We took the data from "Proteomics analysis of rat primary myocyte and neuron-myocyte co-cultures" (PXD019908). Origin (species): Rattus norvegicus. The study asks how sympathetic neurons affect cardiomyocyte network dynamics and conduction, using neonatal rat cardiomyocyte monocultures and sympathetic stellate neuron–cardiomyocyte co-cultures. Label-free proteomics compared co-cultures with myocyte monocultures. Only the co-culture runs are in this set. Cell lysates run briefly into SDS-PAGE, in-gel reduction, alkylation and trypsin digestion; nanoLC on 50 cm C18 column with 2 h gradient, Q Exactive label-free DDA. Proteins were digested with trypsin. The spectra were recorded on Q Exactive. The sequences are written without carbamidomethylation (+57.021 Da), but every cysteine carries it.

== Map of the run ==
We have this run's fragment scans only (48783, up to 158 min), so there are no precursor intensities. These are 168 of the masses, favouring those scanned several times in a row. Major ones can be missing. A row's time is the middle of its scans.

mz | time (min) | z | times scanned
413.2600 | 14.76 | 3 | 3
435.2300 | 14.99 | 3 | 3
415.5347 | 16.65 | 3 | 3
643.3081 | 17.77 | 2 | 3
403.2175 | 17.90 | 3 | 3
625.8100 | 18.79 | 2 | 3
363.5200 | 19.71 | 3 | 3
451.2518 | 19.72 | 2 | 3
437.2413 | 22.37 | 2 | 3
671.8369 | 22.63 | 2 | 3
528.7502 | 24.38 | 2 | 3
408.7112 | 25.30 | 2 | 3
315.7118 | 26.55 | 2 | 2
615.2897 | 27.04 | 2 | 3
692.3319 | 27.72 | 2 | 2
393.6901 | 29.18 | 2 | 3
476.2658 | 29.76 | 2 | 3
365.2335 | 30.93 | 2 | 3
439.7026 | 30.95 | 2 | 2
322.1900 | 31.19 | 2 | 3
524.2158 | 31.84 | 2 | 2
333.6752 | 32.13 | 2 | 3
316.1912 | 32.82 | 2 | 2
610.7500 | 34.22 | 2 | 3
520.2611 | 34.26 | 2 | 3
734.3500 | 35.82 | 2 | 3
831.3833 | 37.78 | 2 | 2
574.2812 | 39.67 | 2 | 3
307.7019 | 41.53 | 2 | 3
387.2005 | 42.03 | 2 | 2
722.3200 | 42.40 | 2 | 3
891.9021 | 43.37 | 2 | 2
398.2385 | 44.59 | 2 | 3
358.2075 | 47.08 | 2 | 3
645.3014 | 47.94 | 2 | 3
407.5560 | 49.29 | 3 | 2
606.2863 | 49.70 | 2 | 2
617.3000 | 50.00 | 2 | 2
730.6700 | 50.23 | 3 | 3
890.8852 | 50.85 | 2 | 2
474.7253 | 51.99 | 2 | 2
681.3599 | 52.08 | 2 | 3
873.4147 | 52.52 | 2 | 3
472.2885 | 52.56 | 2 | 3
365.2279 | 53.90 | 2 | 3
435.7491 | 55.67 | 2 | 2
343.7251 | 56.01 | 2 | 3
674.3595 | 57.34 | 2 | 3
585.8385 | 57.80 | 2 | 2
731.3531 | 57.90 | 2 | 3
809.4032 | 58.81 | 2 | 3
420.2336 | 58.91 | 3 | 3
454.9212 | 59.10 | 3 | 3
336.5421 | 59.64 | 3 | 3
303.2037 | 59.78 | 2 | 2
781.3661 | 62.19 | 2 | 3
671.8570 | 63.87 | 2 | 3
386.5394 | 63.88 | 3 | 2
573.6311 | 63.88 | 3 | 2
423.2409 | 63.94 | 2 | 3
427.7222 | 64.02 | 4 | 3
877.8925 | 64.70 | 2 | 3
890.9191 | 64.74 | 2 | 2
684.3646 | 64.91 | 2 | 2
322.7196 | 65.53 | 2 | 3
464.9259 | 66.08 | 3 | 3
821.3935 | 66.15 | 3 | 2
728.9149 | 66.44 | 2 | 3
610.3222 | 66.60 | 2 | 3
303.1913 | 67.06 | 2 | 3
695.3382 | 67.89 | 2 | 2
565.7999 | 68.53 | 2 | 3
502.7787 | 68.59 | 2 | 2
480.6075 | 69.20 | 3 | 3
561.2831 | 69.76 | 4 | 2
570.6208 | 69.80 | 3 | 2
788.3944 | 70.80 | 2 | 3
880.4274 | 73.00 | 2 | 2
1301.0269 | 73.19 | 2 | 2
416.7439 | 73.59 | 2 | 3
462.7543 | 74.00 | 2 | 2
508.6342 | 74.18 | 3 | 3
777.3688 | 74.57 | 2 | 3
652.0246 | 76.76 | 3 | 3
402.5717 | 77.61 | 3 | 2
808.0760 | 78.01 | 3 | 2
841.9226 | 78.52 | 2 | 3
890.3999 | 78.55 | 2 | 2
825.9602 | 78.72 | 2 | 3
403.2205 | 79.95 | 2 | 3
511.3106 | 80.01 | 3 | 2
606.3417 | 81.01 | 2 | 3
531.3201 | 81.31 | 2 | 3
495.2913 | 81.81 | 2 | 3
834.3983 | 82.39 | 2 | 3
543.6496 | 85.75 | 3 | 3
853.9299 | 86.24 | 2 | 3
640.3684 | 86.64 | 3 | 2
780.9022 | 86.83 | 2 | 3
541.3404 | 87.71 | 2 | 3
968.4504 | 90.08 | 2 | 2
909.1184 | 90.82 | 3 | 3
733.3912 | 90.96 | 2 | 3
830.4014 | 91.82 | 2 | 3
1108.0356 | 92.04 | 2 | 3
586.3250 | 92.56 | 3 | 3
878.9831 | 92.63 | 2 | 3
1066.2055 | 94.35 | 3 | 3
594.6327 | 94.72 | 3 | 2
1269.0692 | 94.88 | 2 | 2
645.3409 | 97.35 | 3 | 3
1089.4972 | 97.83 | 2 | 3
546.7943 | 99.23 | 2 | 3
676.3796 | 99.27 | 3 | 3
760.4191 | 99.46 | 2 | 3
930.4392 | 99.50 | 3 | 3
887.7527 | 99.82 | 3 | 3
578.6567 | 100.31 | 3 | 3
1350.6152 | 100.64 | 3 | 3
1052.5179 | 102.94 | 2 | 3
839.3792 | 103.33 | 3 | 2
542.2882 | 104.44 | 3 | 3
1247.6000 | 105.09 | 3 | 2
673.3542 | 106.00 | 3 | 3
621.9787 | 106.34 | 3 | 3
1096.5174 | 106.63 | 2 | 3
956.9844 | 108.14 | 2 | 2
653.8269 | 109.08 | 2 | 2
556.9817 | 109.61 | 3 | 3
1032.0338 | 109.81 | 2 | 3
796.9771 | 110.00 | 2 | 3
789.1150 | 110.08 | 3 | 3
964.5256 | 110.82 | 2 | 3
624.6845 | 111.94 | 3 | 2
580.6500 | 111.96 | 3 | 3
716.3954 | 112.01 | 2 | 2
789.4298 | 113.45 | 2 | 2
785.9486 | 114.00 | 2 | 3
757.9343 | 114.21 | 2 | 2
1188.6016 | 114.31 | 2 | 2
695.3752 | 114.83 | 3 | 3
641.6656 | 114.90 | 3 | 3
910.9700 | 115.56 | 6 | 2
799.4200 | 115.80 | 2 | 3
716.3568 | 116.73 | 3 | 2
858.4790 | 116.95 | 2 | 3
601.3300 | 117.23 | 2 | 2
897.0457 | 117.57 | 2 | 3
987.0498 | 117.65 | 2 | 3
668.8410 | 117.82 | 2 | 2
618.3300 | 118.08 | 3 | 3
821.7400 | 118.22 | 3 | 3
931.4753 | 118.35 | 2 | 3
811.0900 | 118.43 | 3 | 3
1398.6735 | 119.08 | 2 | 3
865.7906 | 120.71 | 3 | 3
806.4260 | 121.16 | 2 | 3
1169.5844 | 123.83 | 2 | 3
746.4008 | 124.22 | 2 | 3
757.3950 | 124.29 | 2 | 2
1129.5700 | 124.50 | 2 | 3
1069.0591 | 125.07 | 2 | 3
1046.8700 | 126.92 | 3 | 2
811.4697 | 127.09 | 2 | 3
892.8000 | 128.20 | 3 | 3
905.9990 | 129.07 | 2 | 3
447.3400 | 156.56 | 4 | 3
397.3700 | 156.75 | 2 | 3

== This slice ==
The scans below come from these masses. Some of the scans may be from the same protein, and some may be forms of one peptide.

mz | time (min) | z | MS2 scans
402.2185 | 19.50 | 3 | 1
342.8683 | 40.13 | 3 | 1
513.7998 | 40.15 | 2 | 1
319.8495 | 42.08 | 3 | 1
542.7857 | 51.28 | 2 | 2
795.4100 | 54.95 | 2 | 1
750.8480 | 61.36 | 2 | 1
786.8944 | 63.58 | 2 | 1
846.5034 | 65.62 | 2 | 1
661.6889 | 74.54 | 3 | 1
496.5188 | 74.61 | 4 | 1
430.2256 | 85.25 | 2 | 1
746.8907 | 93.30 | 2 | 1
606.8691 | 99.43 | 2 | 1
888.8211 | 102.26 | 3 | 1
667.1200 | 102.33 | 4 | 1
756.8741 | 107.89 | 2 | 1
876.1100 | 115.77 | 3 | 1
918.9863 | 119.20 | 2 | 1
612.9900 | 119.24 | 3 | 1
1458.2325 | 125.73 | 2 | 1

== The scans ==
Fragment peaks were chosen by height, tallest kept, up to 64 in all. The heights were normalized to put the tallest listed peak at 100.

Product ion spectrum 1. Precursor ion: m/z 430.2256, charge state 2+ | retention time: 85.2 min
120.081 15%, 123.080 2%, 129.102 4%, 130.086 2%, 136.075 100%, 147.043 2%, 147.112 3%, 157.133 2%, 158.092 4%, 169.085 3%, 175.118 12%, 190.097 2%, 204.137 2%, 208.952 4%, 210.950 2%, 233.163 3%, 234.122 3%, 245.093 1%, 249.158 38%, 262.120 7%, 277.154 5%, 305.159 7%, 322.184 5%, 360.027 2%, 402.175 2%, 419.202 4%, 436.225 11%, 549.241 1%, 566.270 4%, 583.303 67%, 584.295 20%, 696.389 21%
Ions assigned:
imm Y 136.075
y5 583.303
a2 249.158
y6 696.389
b2 277.154
y1-H2O 129.102
y5-NH3 566.270
y1 147.112
y1-NH3 130.086
Best candidate: YLHGQNK
Conf.: 60%
From: Aryl hydrocarbon receptor (Ahr, P41738), if the peptide is right

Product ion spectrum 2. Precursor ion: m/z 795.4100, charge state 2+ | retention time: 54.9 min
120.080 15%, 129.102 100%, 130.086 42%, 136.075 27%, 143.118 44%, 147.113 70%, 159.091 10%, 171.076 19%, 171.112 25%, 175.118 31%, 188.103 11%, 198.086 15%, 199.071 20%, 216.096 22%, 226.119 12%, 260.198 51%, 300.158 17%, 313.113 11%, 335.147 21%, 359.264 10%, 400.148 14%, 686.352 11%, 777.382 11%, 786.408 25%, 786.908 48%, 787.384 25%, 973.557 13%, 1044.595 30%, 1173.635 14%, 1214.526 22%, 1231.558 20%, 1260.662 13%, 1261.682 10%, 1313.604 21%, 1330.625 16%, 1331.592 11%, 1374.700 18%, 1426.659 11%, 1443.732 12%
Ions assigned:
y1-H2O 129.102
y1 147.113
y2 260.198
prec-NH3++ 786.908
y1-NH3 130.086
y9 1044.595
prec-H2O++ 786.408
b11-NH3 1214.526
b2 216.096
b12-NH3 1313.604
b2-NH3 199.071
b11 1231.558
y12 1374.700
b12 1330.625
b2-H2O 198.086
b4-NH3 400.148
y10 1173.635
y8 973.557
y11 1260.662
b13 1443.732
b3-NH3 313.113
a2 188.103
b13-NH3 1426.659
y3 359.264
Best candidate: QSNSEASLREEVLK
Conf.: 99%
From: Programmed cell death 6-interacting protein (Pdcd6ip, Q9QZA2)

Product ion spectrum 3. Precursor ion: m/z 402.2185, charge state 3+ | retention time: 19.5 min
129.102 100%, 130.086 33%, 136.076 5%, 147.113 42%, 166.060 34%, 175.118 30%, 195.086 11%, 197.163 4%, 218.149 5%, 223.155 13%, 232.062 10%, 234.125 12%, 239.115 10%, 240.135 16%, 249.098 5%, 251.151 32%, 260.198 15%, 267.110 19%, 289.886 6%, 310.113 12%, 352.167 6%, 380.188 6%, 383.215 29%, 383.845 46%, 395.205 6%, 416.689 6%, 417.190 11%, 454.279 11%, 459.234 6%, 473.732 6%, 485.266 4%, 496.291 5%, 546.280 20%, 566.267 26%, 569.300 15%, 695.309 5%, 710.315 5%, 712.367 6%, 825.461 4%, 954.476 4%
Ions assigned:
y1-H2O 129.102
y1 147.113
y1-NH3 130.086
b2 251.151
y9++ 546.280
y5 569.300
y2 260.198
a2 223.155
int DGH 310.113
y4 454.279
int HEK 395.205
b3 380.188
y7 825.461
Best candidate: IHEKQDGHIK
Conf.: 99%
From: Signal peptidase complex catalytic subunit SEC11A (Sec11a, P42667)

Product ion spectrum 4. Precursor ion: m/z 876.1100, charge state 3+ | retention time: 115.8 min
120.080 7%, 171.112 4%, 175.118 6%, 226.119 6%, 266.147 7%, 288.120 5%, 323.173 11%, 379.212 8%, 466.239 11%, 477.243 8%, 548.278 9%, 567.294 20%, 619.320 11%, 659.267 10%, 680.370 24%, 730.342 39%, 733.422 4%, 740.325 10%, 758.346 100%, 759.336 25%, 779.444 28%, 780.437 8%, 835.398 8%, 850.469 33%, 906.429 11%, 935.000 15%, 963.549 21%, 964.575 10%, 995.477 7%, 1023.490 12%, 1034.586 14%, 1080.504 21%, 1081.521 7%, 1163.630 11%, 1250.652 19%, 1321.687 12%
Ions assigned:
b8 758.346
a8 730.342
y8 850.469
y7 779.444
y6 680.370
y9 963.549
b12 1080.504
y5 567.294
y12 1250.652
y20++ 935.000
y10 1034.586
b11 1023.490
y13 1321.687
y4 466.239
y11 1163.630
int PPAG 323.173
b7 659.267
b8-H2O 740.325
int PPAGPG 477.243
y3 379.212
imm F 120.080
int PPA 266.147
y1 175.118
int PAG 226.119
int ASE 288.120
int AV 171.112
Best candidate: ERDGGSGVPPAGPGAASEALAVLTSFGR
Conf.: 99%
From: Extended synaptotagmin-1 (Esyt1, Q9Z1X1)

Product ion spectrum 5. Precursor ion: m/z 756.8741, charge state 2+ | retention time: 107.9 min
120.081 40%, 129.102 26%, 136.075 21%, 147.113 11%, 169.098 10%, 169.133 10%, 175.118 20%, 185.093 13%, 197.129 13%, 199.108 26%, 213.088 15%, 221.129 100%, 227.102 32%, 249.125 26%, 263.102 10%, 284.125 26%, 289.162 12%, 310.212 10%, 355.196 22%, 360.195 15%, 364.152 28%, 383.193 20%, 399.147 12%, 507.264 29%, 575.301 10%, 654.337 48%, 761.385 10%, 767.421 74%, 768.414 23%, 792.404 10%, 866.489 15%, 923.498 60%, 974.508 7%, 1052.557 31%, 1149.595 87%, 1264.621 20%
Ions assigned:
a2 221.129
y11 1149.595
y7 767.421
y9 923.498
y6 654.337
imm F 120.081
int PE 227.102
y10 1052.557
y5 507.264
b3 364.152
int PEG 284.125
int PE-CO 199.108
b2 249.125
y12 1264.621
y1 175.118
int PEGV 383.193
y8 866.489
int DP 213.088
y4 360.195
int DP-CO 185.093
int DPEG 399.147
y3 289.162
int FD 263.102
y11++ 575.301
Best candidate: TFDPEGVLFFAGGR
Conf.: 99%
From: Growth arrest-specific protein 6 (Gas6, Q63772)

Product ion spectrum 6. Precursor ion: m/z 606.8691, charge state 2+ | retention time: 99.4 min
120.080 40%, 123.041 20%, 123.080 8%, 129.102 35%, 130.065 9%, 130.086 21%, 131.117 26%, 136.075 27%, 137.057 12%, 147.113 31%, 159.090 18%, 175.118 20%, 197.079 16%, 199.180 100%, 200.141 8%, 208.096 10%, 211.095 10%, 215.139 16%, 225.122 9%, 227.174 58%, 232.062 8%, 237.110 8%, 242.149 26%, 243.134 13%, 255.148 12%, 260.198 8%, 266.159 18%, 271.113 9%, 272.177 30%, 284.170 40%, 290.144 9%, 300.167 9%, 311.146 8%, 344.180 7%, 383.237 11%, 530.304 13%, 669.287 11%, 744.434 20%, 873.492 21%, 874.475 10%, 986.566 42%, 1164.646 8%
Ions assigned:
a2 199.180
b2 227.174
y8 986.566
y2 284.170
imm F 120.080
y1-H2O 129.102
y1 147.113
y1-NH3 130.086
y7 873.492
y6 744.434
y2-H2O 266.159
int TL 215.139
y4 530.304
int LE 243.134
y3 383.237
int LE-H2O 225.122
int LET 344.180
Best candidate: LLLETLFVHK
Conf.: 99%
From: Trans-2,3-enoyl-CoA reductase-like (Tecrl, A6JCS7)

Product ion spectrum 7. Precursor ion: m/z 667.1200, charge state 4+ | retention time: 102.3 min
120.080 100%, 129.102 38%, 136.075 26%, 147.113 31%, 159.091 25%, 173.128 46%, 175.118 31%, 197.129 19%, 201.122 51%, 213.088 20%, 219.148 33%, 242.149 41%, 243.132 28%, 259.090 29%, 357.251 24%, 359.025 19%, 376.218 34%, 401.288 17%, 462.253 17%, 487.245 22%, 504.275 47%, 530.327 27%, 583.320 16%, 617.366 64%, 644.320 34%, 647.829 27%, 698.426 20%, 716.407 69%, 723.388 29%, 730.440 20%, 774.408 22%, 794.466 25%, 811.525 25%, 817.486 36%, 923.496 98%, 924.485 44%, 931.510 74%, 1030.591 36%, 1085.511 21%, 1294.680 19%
Ions assigned:
b9 923.496
y8 931.510
y5 617.366
b2 201.122
y4 504.275
a2 173.128
b17++ 924.485
int LQ 242.149
y1-H2O 129.102
y7 817.486
y9 1030.591
y3 376.218
y1 147.113
int EE 259.090
int EL 243.132
b12++ 647.829
b8 794.466
y4-NH3 487.245
y6 730.440
b12 1294.680
b9++ 462.253
b11++ 583.320
Best candidate: LSPRPTAAELEEVLQVNSLIQTQK at M+1
Conf.: 98%
From: Extended synaptotagmin-1 (Esyt1, Q9Z1X1)

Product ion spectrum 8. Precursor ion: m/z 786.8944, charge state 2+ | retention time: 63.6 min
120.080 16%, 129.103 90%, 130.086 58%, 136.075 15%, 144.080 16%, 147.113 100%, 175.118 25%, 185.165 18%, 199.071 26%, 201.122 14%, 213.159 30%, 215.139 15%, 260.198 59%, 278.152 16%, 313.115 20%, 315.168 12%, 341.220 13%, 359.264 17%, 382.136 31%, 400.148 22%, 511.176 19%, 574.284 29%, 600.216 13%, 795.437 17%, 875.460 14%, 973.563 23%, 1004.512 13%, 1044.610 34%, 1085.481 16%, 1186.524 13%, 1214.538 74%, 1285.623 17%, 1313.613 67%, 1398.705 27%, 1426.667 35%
Against scan 2, the neutral mass is about 17.03 Da lighter. The peaks in common include that scan's y1, y2, y3, y8 and y9. Moved by the same mass: that scan's b2 to 199.071, b11 to 1214.538, b12 to 1313.613.
Ions assigned:
y1 147.113
y1-H2O 129.103
b11 1214.538
b12 1313.613
y2 260.198
y1-NH3 130.086
b13 1426.667
y9 1044.610
b4-H2O 382.136
int VL 213.159
b2 199.071
y8 973.563
b4 400.148
b3 313.115
b5-H2O 511.176
int VL-CO 185.165
y3 359.264
b10 1085.481
int SL 201.122
b6 600.216
Best candidate: [Gln->pyro-Glu]-QSNSEASLREEVLK
Conf.: 99%
From: Programmed cell death 6-interacting protein (Pdcd6ip, Q9QZA2)

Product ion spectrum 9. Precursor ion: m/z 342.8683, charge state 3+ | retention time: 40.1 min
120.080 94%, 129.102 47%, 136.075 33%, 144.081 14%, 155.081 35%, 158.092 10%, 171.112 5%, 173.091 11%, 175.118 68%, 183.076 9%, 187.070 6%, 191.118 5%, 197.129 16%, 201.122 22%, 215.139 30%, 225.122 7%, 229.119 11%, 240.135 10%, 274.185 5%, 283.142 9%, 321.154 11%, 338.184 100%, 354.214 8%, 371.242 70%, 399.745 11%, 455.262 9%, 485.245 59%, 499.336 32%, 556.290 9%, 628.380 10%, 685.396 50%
Ions assigned:
y3 371.242
y1 175.118
y6 685.396
y4 499.336
a2 201.122
y7++ 399.745
b2 229.119
y5 628.380
y1-NH3 158.092
y8-H2O++ 455.262
y3-NH3 354.214
y2 274.185
Best candidate: VELGEKPVR
Conf.: 99%
From: Extended synaptotagmin-1 (Esyt1, Q9Z1X1)

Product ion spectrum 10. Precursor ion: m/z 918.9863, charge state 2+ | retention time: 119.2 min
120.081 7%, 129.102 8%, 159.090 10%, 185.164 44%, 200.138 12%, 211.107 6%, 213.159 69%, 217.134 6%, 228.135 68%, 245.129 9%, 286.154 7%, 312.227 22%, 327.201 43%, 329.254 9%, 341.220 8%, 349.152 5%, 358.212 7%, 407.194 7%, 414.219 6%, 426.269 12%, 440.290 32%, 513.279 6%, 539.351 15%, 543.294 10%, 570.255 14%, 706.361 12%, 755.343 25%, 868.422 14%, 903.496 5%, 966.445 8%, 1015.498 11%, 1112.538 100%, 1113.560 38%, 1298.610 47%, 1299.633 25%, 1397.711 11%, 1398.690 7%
Ions assigned:
y9 1112.538
b2 213.159
int VQ 228.135
y10 1298.610
a2 185.164
int VVQ 327.201
b4 440.290
y6 755.343
b3 312.227
b5 539.351
y7 868.422
y4 570.255
int VVQV 426.269
int VQ-CO 200.138
y11 1397.711
y8 1015.498
int PFLGQ 543.294
imm W 159.090
int PF 245.129
y1-H2O 129.102
int PFL 358.212
y3 407.194
imm F 120.081
int VW 286.154
int PF-CO 217.134
int VQVW 513.279
int GQY 349.152
Best candidate: IVVQVWPFLGQYMEK
Conf.: 99%
From: Extended synaptotagmin-1 (Esyt1, Q9Z1X1)

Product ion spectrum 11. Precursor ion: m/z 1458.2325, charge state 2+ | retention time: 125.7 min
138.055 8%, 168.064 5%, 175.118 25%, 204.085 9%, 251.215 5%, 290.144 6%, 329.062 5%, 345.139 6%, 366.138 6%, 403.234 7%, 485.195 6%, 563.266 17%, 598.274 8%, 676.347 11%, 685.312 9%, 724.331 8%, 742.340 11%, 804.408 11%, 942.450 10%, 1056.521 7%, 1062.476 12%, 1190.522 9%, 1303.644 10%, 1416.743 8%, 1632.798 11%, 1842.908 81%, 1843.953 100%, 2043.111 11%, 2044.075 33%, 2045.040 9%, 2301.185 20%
Ions assigned:
y15 1842.908
y1 175.118
y4 563.266
y8 1062.476
b9-H2O 742.340
y6 804.408
y13 1632.798
y5 676.347
y10 1303.644
b11-H2O 942.450
b7-H2O 598.274
y11 1416.743
y3 403.234
b6-H2O 485.195
b4 345.139
y2 290.144
Best candidate: GEGTGTLGSISLPLSELLQEEQLCLDR
Conf.: 90%
From: Extended synaptotagmin-1 (Esyt1, Q9Z1X1)

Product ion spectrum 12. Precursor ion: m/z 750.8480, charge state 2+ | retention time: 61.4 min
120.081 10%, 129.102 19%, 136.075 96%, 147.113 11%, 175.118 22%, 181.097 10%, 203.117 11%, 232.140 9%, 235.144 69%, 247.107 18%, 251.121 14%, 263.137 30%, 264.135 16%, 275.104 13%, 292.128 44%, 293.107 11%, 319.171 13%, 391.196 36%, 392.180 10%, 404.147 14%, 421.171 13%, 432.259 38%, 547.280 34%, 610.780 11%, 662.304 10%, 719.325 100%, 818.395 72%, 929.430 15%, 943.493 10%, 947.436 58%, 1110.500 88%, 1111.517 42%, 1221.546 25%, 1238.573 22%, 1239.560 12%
Ions assigned:
y7 719.325
imm Y 136.075
y10 1110.500
y8 818.395
a2 235.144
y9 947.436
int YQ 292.128
y4 432.259
b3 391.196
y5 547.280
b2 263.137
y11-NH3 1221.546
y11 1238.573
y1 175.118
y9-H2O 929.430
y3 319.171
int QYE 421.171
y11-H2O++ 610.780
y6 662.304
int YEV 392.180
y2 232.140
Best candidate: VYQYEVGDDLSGR
Conf.: 99%
From: Spectrin alpha chain, non-erythrocytic 1 (Sptan1, A0A0G2JTH0)

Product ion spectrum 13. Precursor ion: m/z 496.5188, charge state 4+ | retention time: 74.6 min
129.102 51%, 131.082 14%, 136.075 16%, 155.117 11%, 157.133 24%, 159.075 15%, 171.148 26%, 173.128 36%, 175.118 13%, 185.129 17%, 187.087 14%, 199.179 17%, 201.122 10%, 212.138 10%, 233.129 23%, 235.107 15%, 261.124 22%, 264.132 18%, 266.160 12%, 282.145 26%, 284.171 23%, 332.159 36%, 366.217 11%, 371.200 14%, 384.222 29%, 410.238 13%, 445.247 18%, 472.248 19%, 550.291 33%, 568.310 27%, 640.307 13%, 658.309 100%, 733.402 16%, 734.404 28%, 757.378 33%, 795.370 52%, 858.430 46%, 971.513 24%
Ions assigned:
y6 658.309
y1-H2O 129.102
y8 858.430
int PYA 332.159
int TV-CO 173.128
y7 757.378
b6-H2O 550.291
b4 384.222
b6 568.310
int PPS 282.145
int AI-CO 157.133
y9 971.513
y2 284.171
int PY-CO 233.129
int PY 261.124
y4 472.248
int PPS-H2O 264.132
int AI 185.129
imm Y 136.075
b2 159.075
int YA 235.107
y3 371.200
a2 131.082
int KPPS 410.238
y6-H2O 640.307
y2-H2O 266.160
b4-H2O 366.217
int TV 201.122
Best candidate: GTKPPSPYAILTVGETSHK
Conf.: 99%
From: Extended synaptotagmin-1 (Esyt1, Q9Z1X1)

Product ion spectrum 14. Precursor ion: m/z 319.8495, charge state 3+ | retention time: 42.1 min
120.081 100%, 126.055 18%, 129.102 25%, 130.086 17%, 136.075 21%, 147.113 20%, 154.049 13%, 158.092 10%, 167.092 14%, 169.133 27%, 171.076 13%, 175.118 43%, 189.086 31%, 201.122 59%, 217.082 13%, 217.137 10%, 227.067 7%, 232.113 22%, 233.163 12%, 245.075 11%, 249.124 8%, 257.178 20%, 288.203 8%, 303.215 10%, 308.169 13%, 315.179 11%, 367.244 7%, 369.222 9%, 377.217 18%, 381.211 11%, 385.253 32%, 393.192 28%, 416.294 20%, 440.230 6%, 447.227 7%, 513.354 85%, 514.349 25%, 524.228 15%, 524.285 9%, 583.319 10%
Ions assigned:
y4 513.354
a2 189.086
y1-H2O 129.102
y4++ 257.178
y1 147.113
y3 416.294
y1-NH3 130.086
b5-H2O 524.228
b2 217.082
y2 303.215
int PLR 367.244
Best candidate: SEDLPLRK
Conf.: 99%
From: Extended synaptotagmin-1 (Esyt1, Q9Z1X1)

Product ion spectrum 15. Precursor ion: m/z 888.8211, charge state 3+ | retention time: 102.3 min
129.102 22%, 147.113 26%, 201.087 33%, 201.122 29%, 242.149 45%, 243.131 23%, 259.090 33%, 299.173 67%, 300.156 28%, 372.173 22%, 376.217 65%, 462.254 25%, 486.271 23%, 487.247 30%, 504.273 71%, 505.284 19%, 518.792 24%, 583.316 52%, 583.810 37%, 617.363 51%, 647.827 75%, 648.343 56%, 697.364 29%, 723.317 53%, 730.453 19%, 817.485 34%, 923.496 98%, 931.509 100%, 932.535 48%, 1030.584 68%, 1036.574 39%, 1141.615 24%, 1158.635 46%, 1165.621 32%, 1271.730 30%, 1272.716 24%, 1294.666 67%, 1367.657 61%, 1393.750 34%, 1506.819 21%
Ions assigned:
y8 931.509
b9 923.496
b12++ 647.827
y4 504.273
y9 1030.584
b12 1294.666
y3 376.217
b11++ 583.316
y5 617.363
y10 1158.635
int LQ 242.149
b10 1036.574
y7 817.485
b13 1393.750
int EE 259.090
int AE 201.087
b11 1165.621
y11 1271.730
y4-NH3 487.247
b2 201.122
b13++ 697.364
y1 147.113
b9++ 462.254
y10-NH3 1141.615
b10++ 518.792
y4-H2O 486.271
y1-H2O 129.102
int ELE 372.173
b14 1506.819
y6 730.453
Best candidate: LSPRPTAAELEEVLQVNSLIQTQK
Conf.: 99%
From: Extended synaptotagmin-1 (Esyt1, Q9Z1X1)

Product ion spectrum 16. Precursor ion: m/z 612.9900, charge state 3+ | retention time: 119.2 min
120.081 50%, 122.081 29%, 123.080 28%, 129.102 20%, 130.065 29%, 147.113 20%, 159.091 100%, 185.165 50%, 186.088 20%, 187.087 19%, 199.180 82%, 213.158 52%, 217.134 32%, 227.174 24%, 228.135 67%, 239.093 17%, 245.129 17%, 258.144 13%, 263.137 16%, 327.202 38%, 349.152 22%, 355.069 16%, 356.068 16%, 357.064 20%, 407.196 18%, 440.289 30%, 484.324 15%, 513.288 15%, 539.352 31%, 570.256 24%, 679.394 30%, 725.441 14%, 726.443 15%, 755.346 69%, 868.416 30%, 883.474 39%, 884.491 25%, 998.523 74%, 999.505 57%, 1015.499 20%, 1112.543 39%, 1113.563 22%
Same neutral mass as scan 10, at another charge and at about the same time. Recurring here: that scan's b4, b5, y3, y4, y6, y7, y8 and y9.
Ions assigned:
imm W 159.091
y6 755.346
int VQ 228.135
b2 213.158
imm F 120.081
a2 185.165
y9 1112.543
int VVQ 327.202
int PF-CO 217.134
b5 539.352
y7 868.416
b4 440.289
y4 570.256
int GQY 349.152
int GQ 186.088
y8 1015.499
y1-H2O 129.102
y1 147.113
y3 407.196
int PF 245.129
b6 725.441
y2-H2O 258.144
Best candidate: IVVQVWPFLGQYMEK
Conf.: 90%
From: Extended synaptotagmin-1 (Esyt1, Q9Z1X1)

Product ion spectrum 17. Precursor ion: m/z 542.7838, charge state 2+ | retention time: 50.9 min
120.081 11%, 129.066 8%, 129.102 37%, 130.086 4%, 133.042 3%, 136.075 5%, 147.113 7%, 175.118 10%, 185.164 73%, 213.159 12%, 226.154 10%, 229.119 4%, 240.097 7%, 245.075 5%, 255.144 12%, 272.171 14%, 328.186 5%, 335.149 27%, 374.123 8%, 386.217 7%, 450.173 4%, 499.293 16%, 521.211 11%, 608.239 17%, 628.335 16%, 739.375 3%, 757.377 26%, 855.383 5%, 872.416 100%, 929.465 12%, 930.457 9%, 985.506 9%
Ions assigned:
y7 872.416
a2 185.164
y6 757.377
y4 499.293
y5 628.335
y2 272.171
b2 213.159
y2-NH3 255.144
y1 175.118
y8 985.506
y3 386.217
int DE 245.075
y7-NH3 855.383
b3 328.186
int ID 229.119
y6-H2O 739.375
Best candidate: VIDEELNPR
Conf.: 99%
From: a variant or close relative of Extended synaptotagmin-1 (Esyt1, Q9Z1X1)

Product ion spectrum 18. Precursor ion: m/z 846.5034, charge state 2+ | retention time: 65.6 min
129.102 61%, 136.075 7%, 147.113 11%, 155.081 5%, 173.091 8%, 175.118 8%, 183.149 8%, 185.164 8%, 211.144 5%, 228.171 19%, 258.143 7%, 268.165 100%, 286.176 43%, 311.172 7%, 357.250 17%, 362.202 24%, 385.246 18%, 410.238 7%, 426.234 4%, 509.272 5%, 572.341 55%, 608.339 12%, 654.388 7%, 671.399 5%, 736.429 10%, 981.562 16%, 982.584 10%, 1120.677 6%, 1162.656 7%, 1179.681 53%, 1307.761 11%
Ions assigned:
b3-H2O 268.165
y1-H2O 129.102
y5 572.341
y11 1179.681
b3 286.176
y3 362.202
int VK 228.171
b4 385.246
a4 357.250
y9 981.562
int PTPVNV 608.339
y1 147.113
y12 1307.761
b2 173.091
int PI-CO 183.149
y12++ 654.388
int PVNV 410.238
int PVN 311.172
y2-NH3 258.143
y11-NH3 1162.656
b11 1120.677
b2-H2O 155.081
y6 671.399
int PI 211.144
int PTPVN 509.272
int PISQ 426.234
Best candidate: ATLVKPTPVNVPISQK
Conf.: 99%
From: Programmed cell death 6-interacting protein (Pdcd6ip, Q9QZA2)

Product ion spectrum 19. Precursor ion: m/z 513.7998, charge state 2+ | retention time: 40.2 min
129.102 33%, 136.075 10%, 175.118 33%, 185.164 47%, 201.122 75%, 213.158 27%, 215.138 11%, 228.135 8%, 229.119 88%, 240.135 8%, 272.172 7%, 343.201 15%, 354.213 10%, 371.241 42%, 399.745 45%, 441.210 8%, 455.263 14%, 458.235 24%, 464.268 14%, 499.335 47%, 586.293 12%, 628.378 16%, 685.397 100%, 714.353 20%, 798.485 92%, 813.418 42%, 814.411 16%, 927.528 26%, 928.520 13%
Same neutral mass as scan 9, in a different charge state and at about the same time. Shared peaks include that scan's b2, y1, y3, y4, y5, y6 and y7++.
Ions assigned:
y6 685.397
y7 798.485
b2 229.119
a2 201.122
y4 499.335
y7++ 399.745
y3 371.241
y1 175.118
y8 927.528
y5 628.378
y6++ 343.201
y8++ 464.268
y8-H2O++ 455.263
y3-NH3 354.213
Best candidate: VELGEKPVR
Conf.: 99%
From: Extended synaptotagmin-1 (Esyt1, Q9Z1X1)

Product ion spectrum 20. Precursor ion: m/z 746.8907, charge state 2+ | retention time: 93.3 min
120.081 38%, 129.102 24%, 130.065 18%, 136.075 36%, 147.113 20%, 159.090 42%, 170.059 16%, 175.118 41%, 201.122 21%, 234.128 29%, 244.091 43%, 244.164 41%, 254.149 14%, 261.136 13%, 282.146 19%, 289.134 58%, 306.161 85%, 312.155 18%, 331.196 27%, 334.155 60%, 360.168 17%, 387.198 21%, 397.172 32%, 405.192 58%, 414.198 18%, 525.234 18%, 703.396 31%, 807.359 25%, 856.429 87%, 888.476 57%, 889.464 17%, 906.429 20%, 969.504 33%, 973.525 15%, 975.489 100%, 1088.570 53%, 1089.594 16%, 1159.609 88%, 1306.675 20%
Ions assigned:
y9 975.489
y11 1159.609
y2 306.161
b2 334.155
b3 405.192
y2-NH3 289.134
y8 888.476
y10 1088.570
imm W 159.090
y1 175.118
imm F 120.081
y6 703.396
int LS 201.122
y12 1306.675
Best candidate: WFALSGQGQVLMR
Conf.: 99%
From: Extended synaptotagmin-1 (Esyt1, Q9Z1X1)

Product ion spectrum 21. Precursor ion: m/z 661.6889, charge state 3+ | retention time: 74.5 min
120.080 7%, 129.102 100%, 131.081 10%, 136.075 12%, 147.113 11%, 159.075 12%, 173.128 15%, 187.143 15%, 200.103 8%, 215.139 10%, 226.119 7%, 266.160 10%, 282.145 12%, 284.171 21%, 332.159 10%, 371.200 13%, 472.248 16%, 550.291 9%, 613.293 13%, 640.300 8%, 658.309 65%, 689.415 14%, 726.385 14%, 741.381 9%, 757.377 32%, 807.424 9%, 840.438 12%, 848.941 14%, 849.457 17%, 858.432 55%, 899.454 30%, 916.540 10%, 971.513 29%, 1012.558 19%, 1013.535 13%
Same neutral mass as scan 13, at another charge and at about the same time. Recurring here: scan 13's b2, y2, y3, y4, y6, y7, y8 and y9.
Ions assigned:
y1-H2O 129.102
y6 658.309
y8 858.432
y7 757.377
b9 899.454
y9 971.513
y2 284.171
b10 1012.558
y4 472.248
int LT-CO 187.143
y16++ 848.941
int PPSPYA 613.293
y3 371.200
b2 159.075
imm Y 136.075
int PPS 282.145
y16-NH3++ 840.438
y1 147.113
int PYA 332.159
a2 131.081
y2-H2O 266.160
int LT 215.139
b6-H2O 550.291
y6-H2O 640.300
Best candidate: GTKPPSPYAILTVGETSHK
Conf.: 99%
From: Extended synaptotagmin-1 (Esyt1, Q9Z1X1)

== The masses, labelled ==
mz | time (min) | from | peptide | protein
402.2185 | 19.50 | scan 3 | IHEKQDGHIK | Sec11a
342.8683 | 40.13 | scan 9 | VELGEKPVR | Esyt1
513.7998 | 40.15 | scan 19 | VELGEKPVR | Esyt1
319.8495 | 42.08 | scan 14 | SEDLPLRK | Esyt1
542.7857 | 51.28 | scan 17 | VIDEELNPR | a variant or close relative of Esyt1
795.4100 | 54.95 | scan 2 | QSNSEASLREEVLK | Pdcd6ip
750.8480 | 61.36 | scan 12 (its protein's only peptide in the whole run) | VYQYEVGDDLSGR | Sptan1 (rests on one peptide)
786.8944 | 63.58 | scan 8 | [Gln->pyro-Glu]-QSNSEASLREEVLK | Pdcd6ip
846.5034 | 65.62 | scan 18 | ATLVKPTPVNVPISQK | Pdcd6ip
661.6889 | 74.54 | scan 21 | GTKPPSPYAILTVGETSHK | Esyt1
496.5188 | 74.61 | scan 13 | GTKPPSPYAILTVGETSHK | Esyt1
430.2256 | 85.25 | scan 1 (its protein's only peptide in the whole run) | YLHGQNK (uncertain) | Ahr, if the peptide is right (rests on one peptide)
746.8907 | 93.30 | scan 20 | WFALSGQGQVLMR | Esyt1
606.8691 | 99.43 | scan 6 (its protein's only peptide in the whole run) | LLLETLFVHK | Tecrl (rests on one peptide)
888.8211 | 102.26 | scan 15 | LSPRPTAAELEEVLQVNSLIQTQK | Esyt1
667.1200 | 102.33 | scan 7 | LSPRPTAAELEEVLQVNSLIQTQK at M+1 | Esyt1
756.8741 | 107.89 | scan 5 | TFDPEGVLFFAGGR | Gas6
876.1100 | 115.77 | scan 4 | ERDGGSGVPPAGPGAASEALAVLTSFGR | Esyt1
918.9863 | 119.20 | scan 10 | IVVQVWPFLGQYMEK | Esyt1
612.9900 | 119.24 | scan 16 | IVVQVWPFLGQYMEK | Esyt1
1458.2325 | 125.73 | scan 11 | GEGTGTLGSISLPLSELLQEEQLCLDR | Esyt1

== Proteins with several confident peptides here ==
- Scans 2, 8 and 18: 2 peptides of Programmed cell death 6-interacting protein (Pdcd6ip, Q9QZA2). These scans cover residues 340-355 and 646-659 of its 873 residues.
- Scans 4, 7, 9, 10, 11, 13, 14, 15, 16, 17, 19, 20 and 21: 9 peptides of Extended synaptotagmin-1 (Esyt1, Q9Z1X1) or of its close relatives.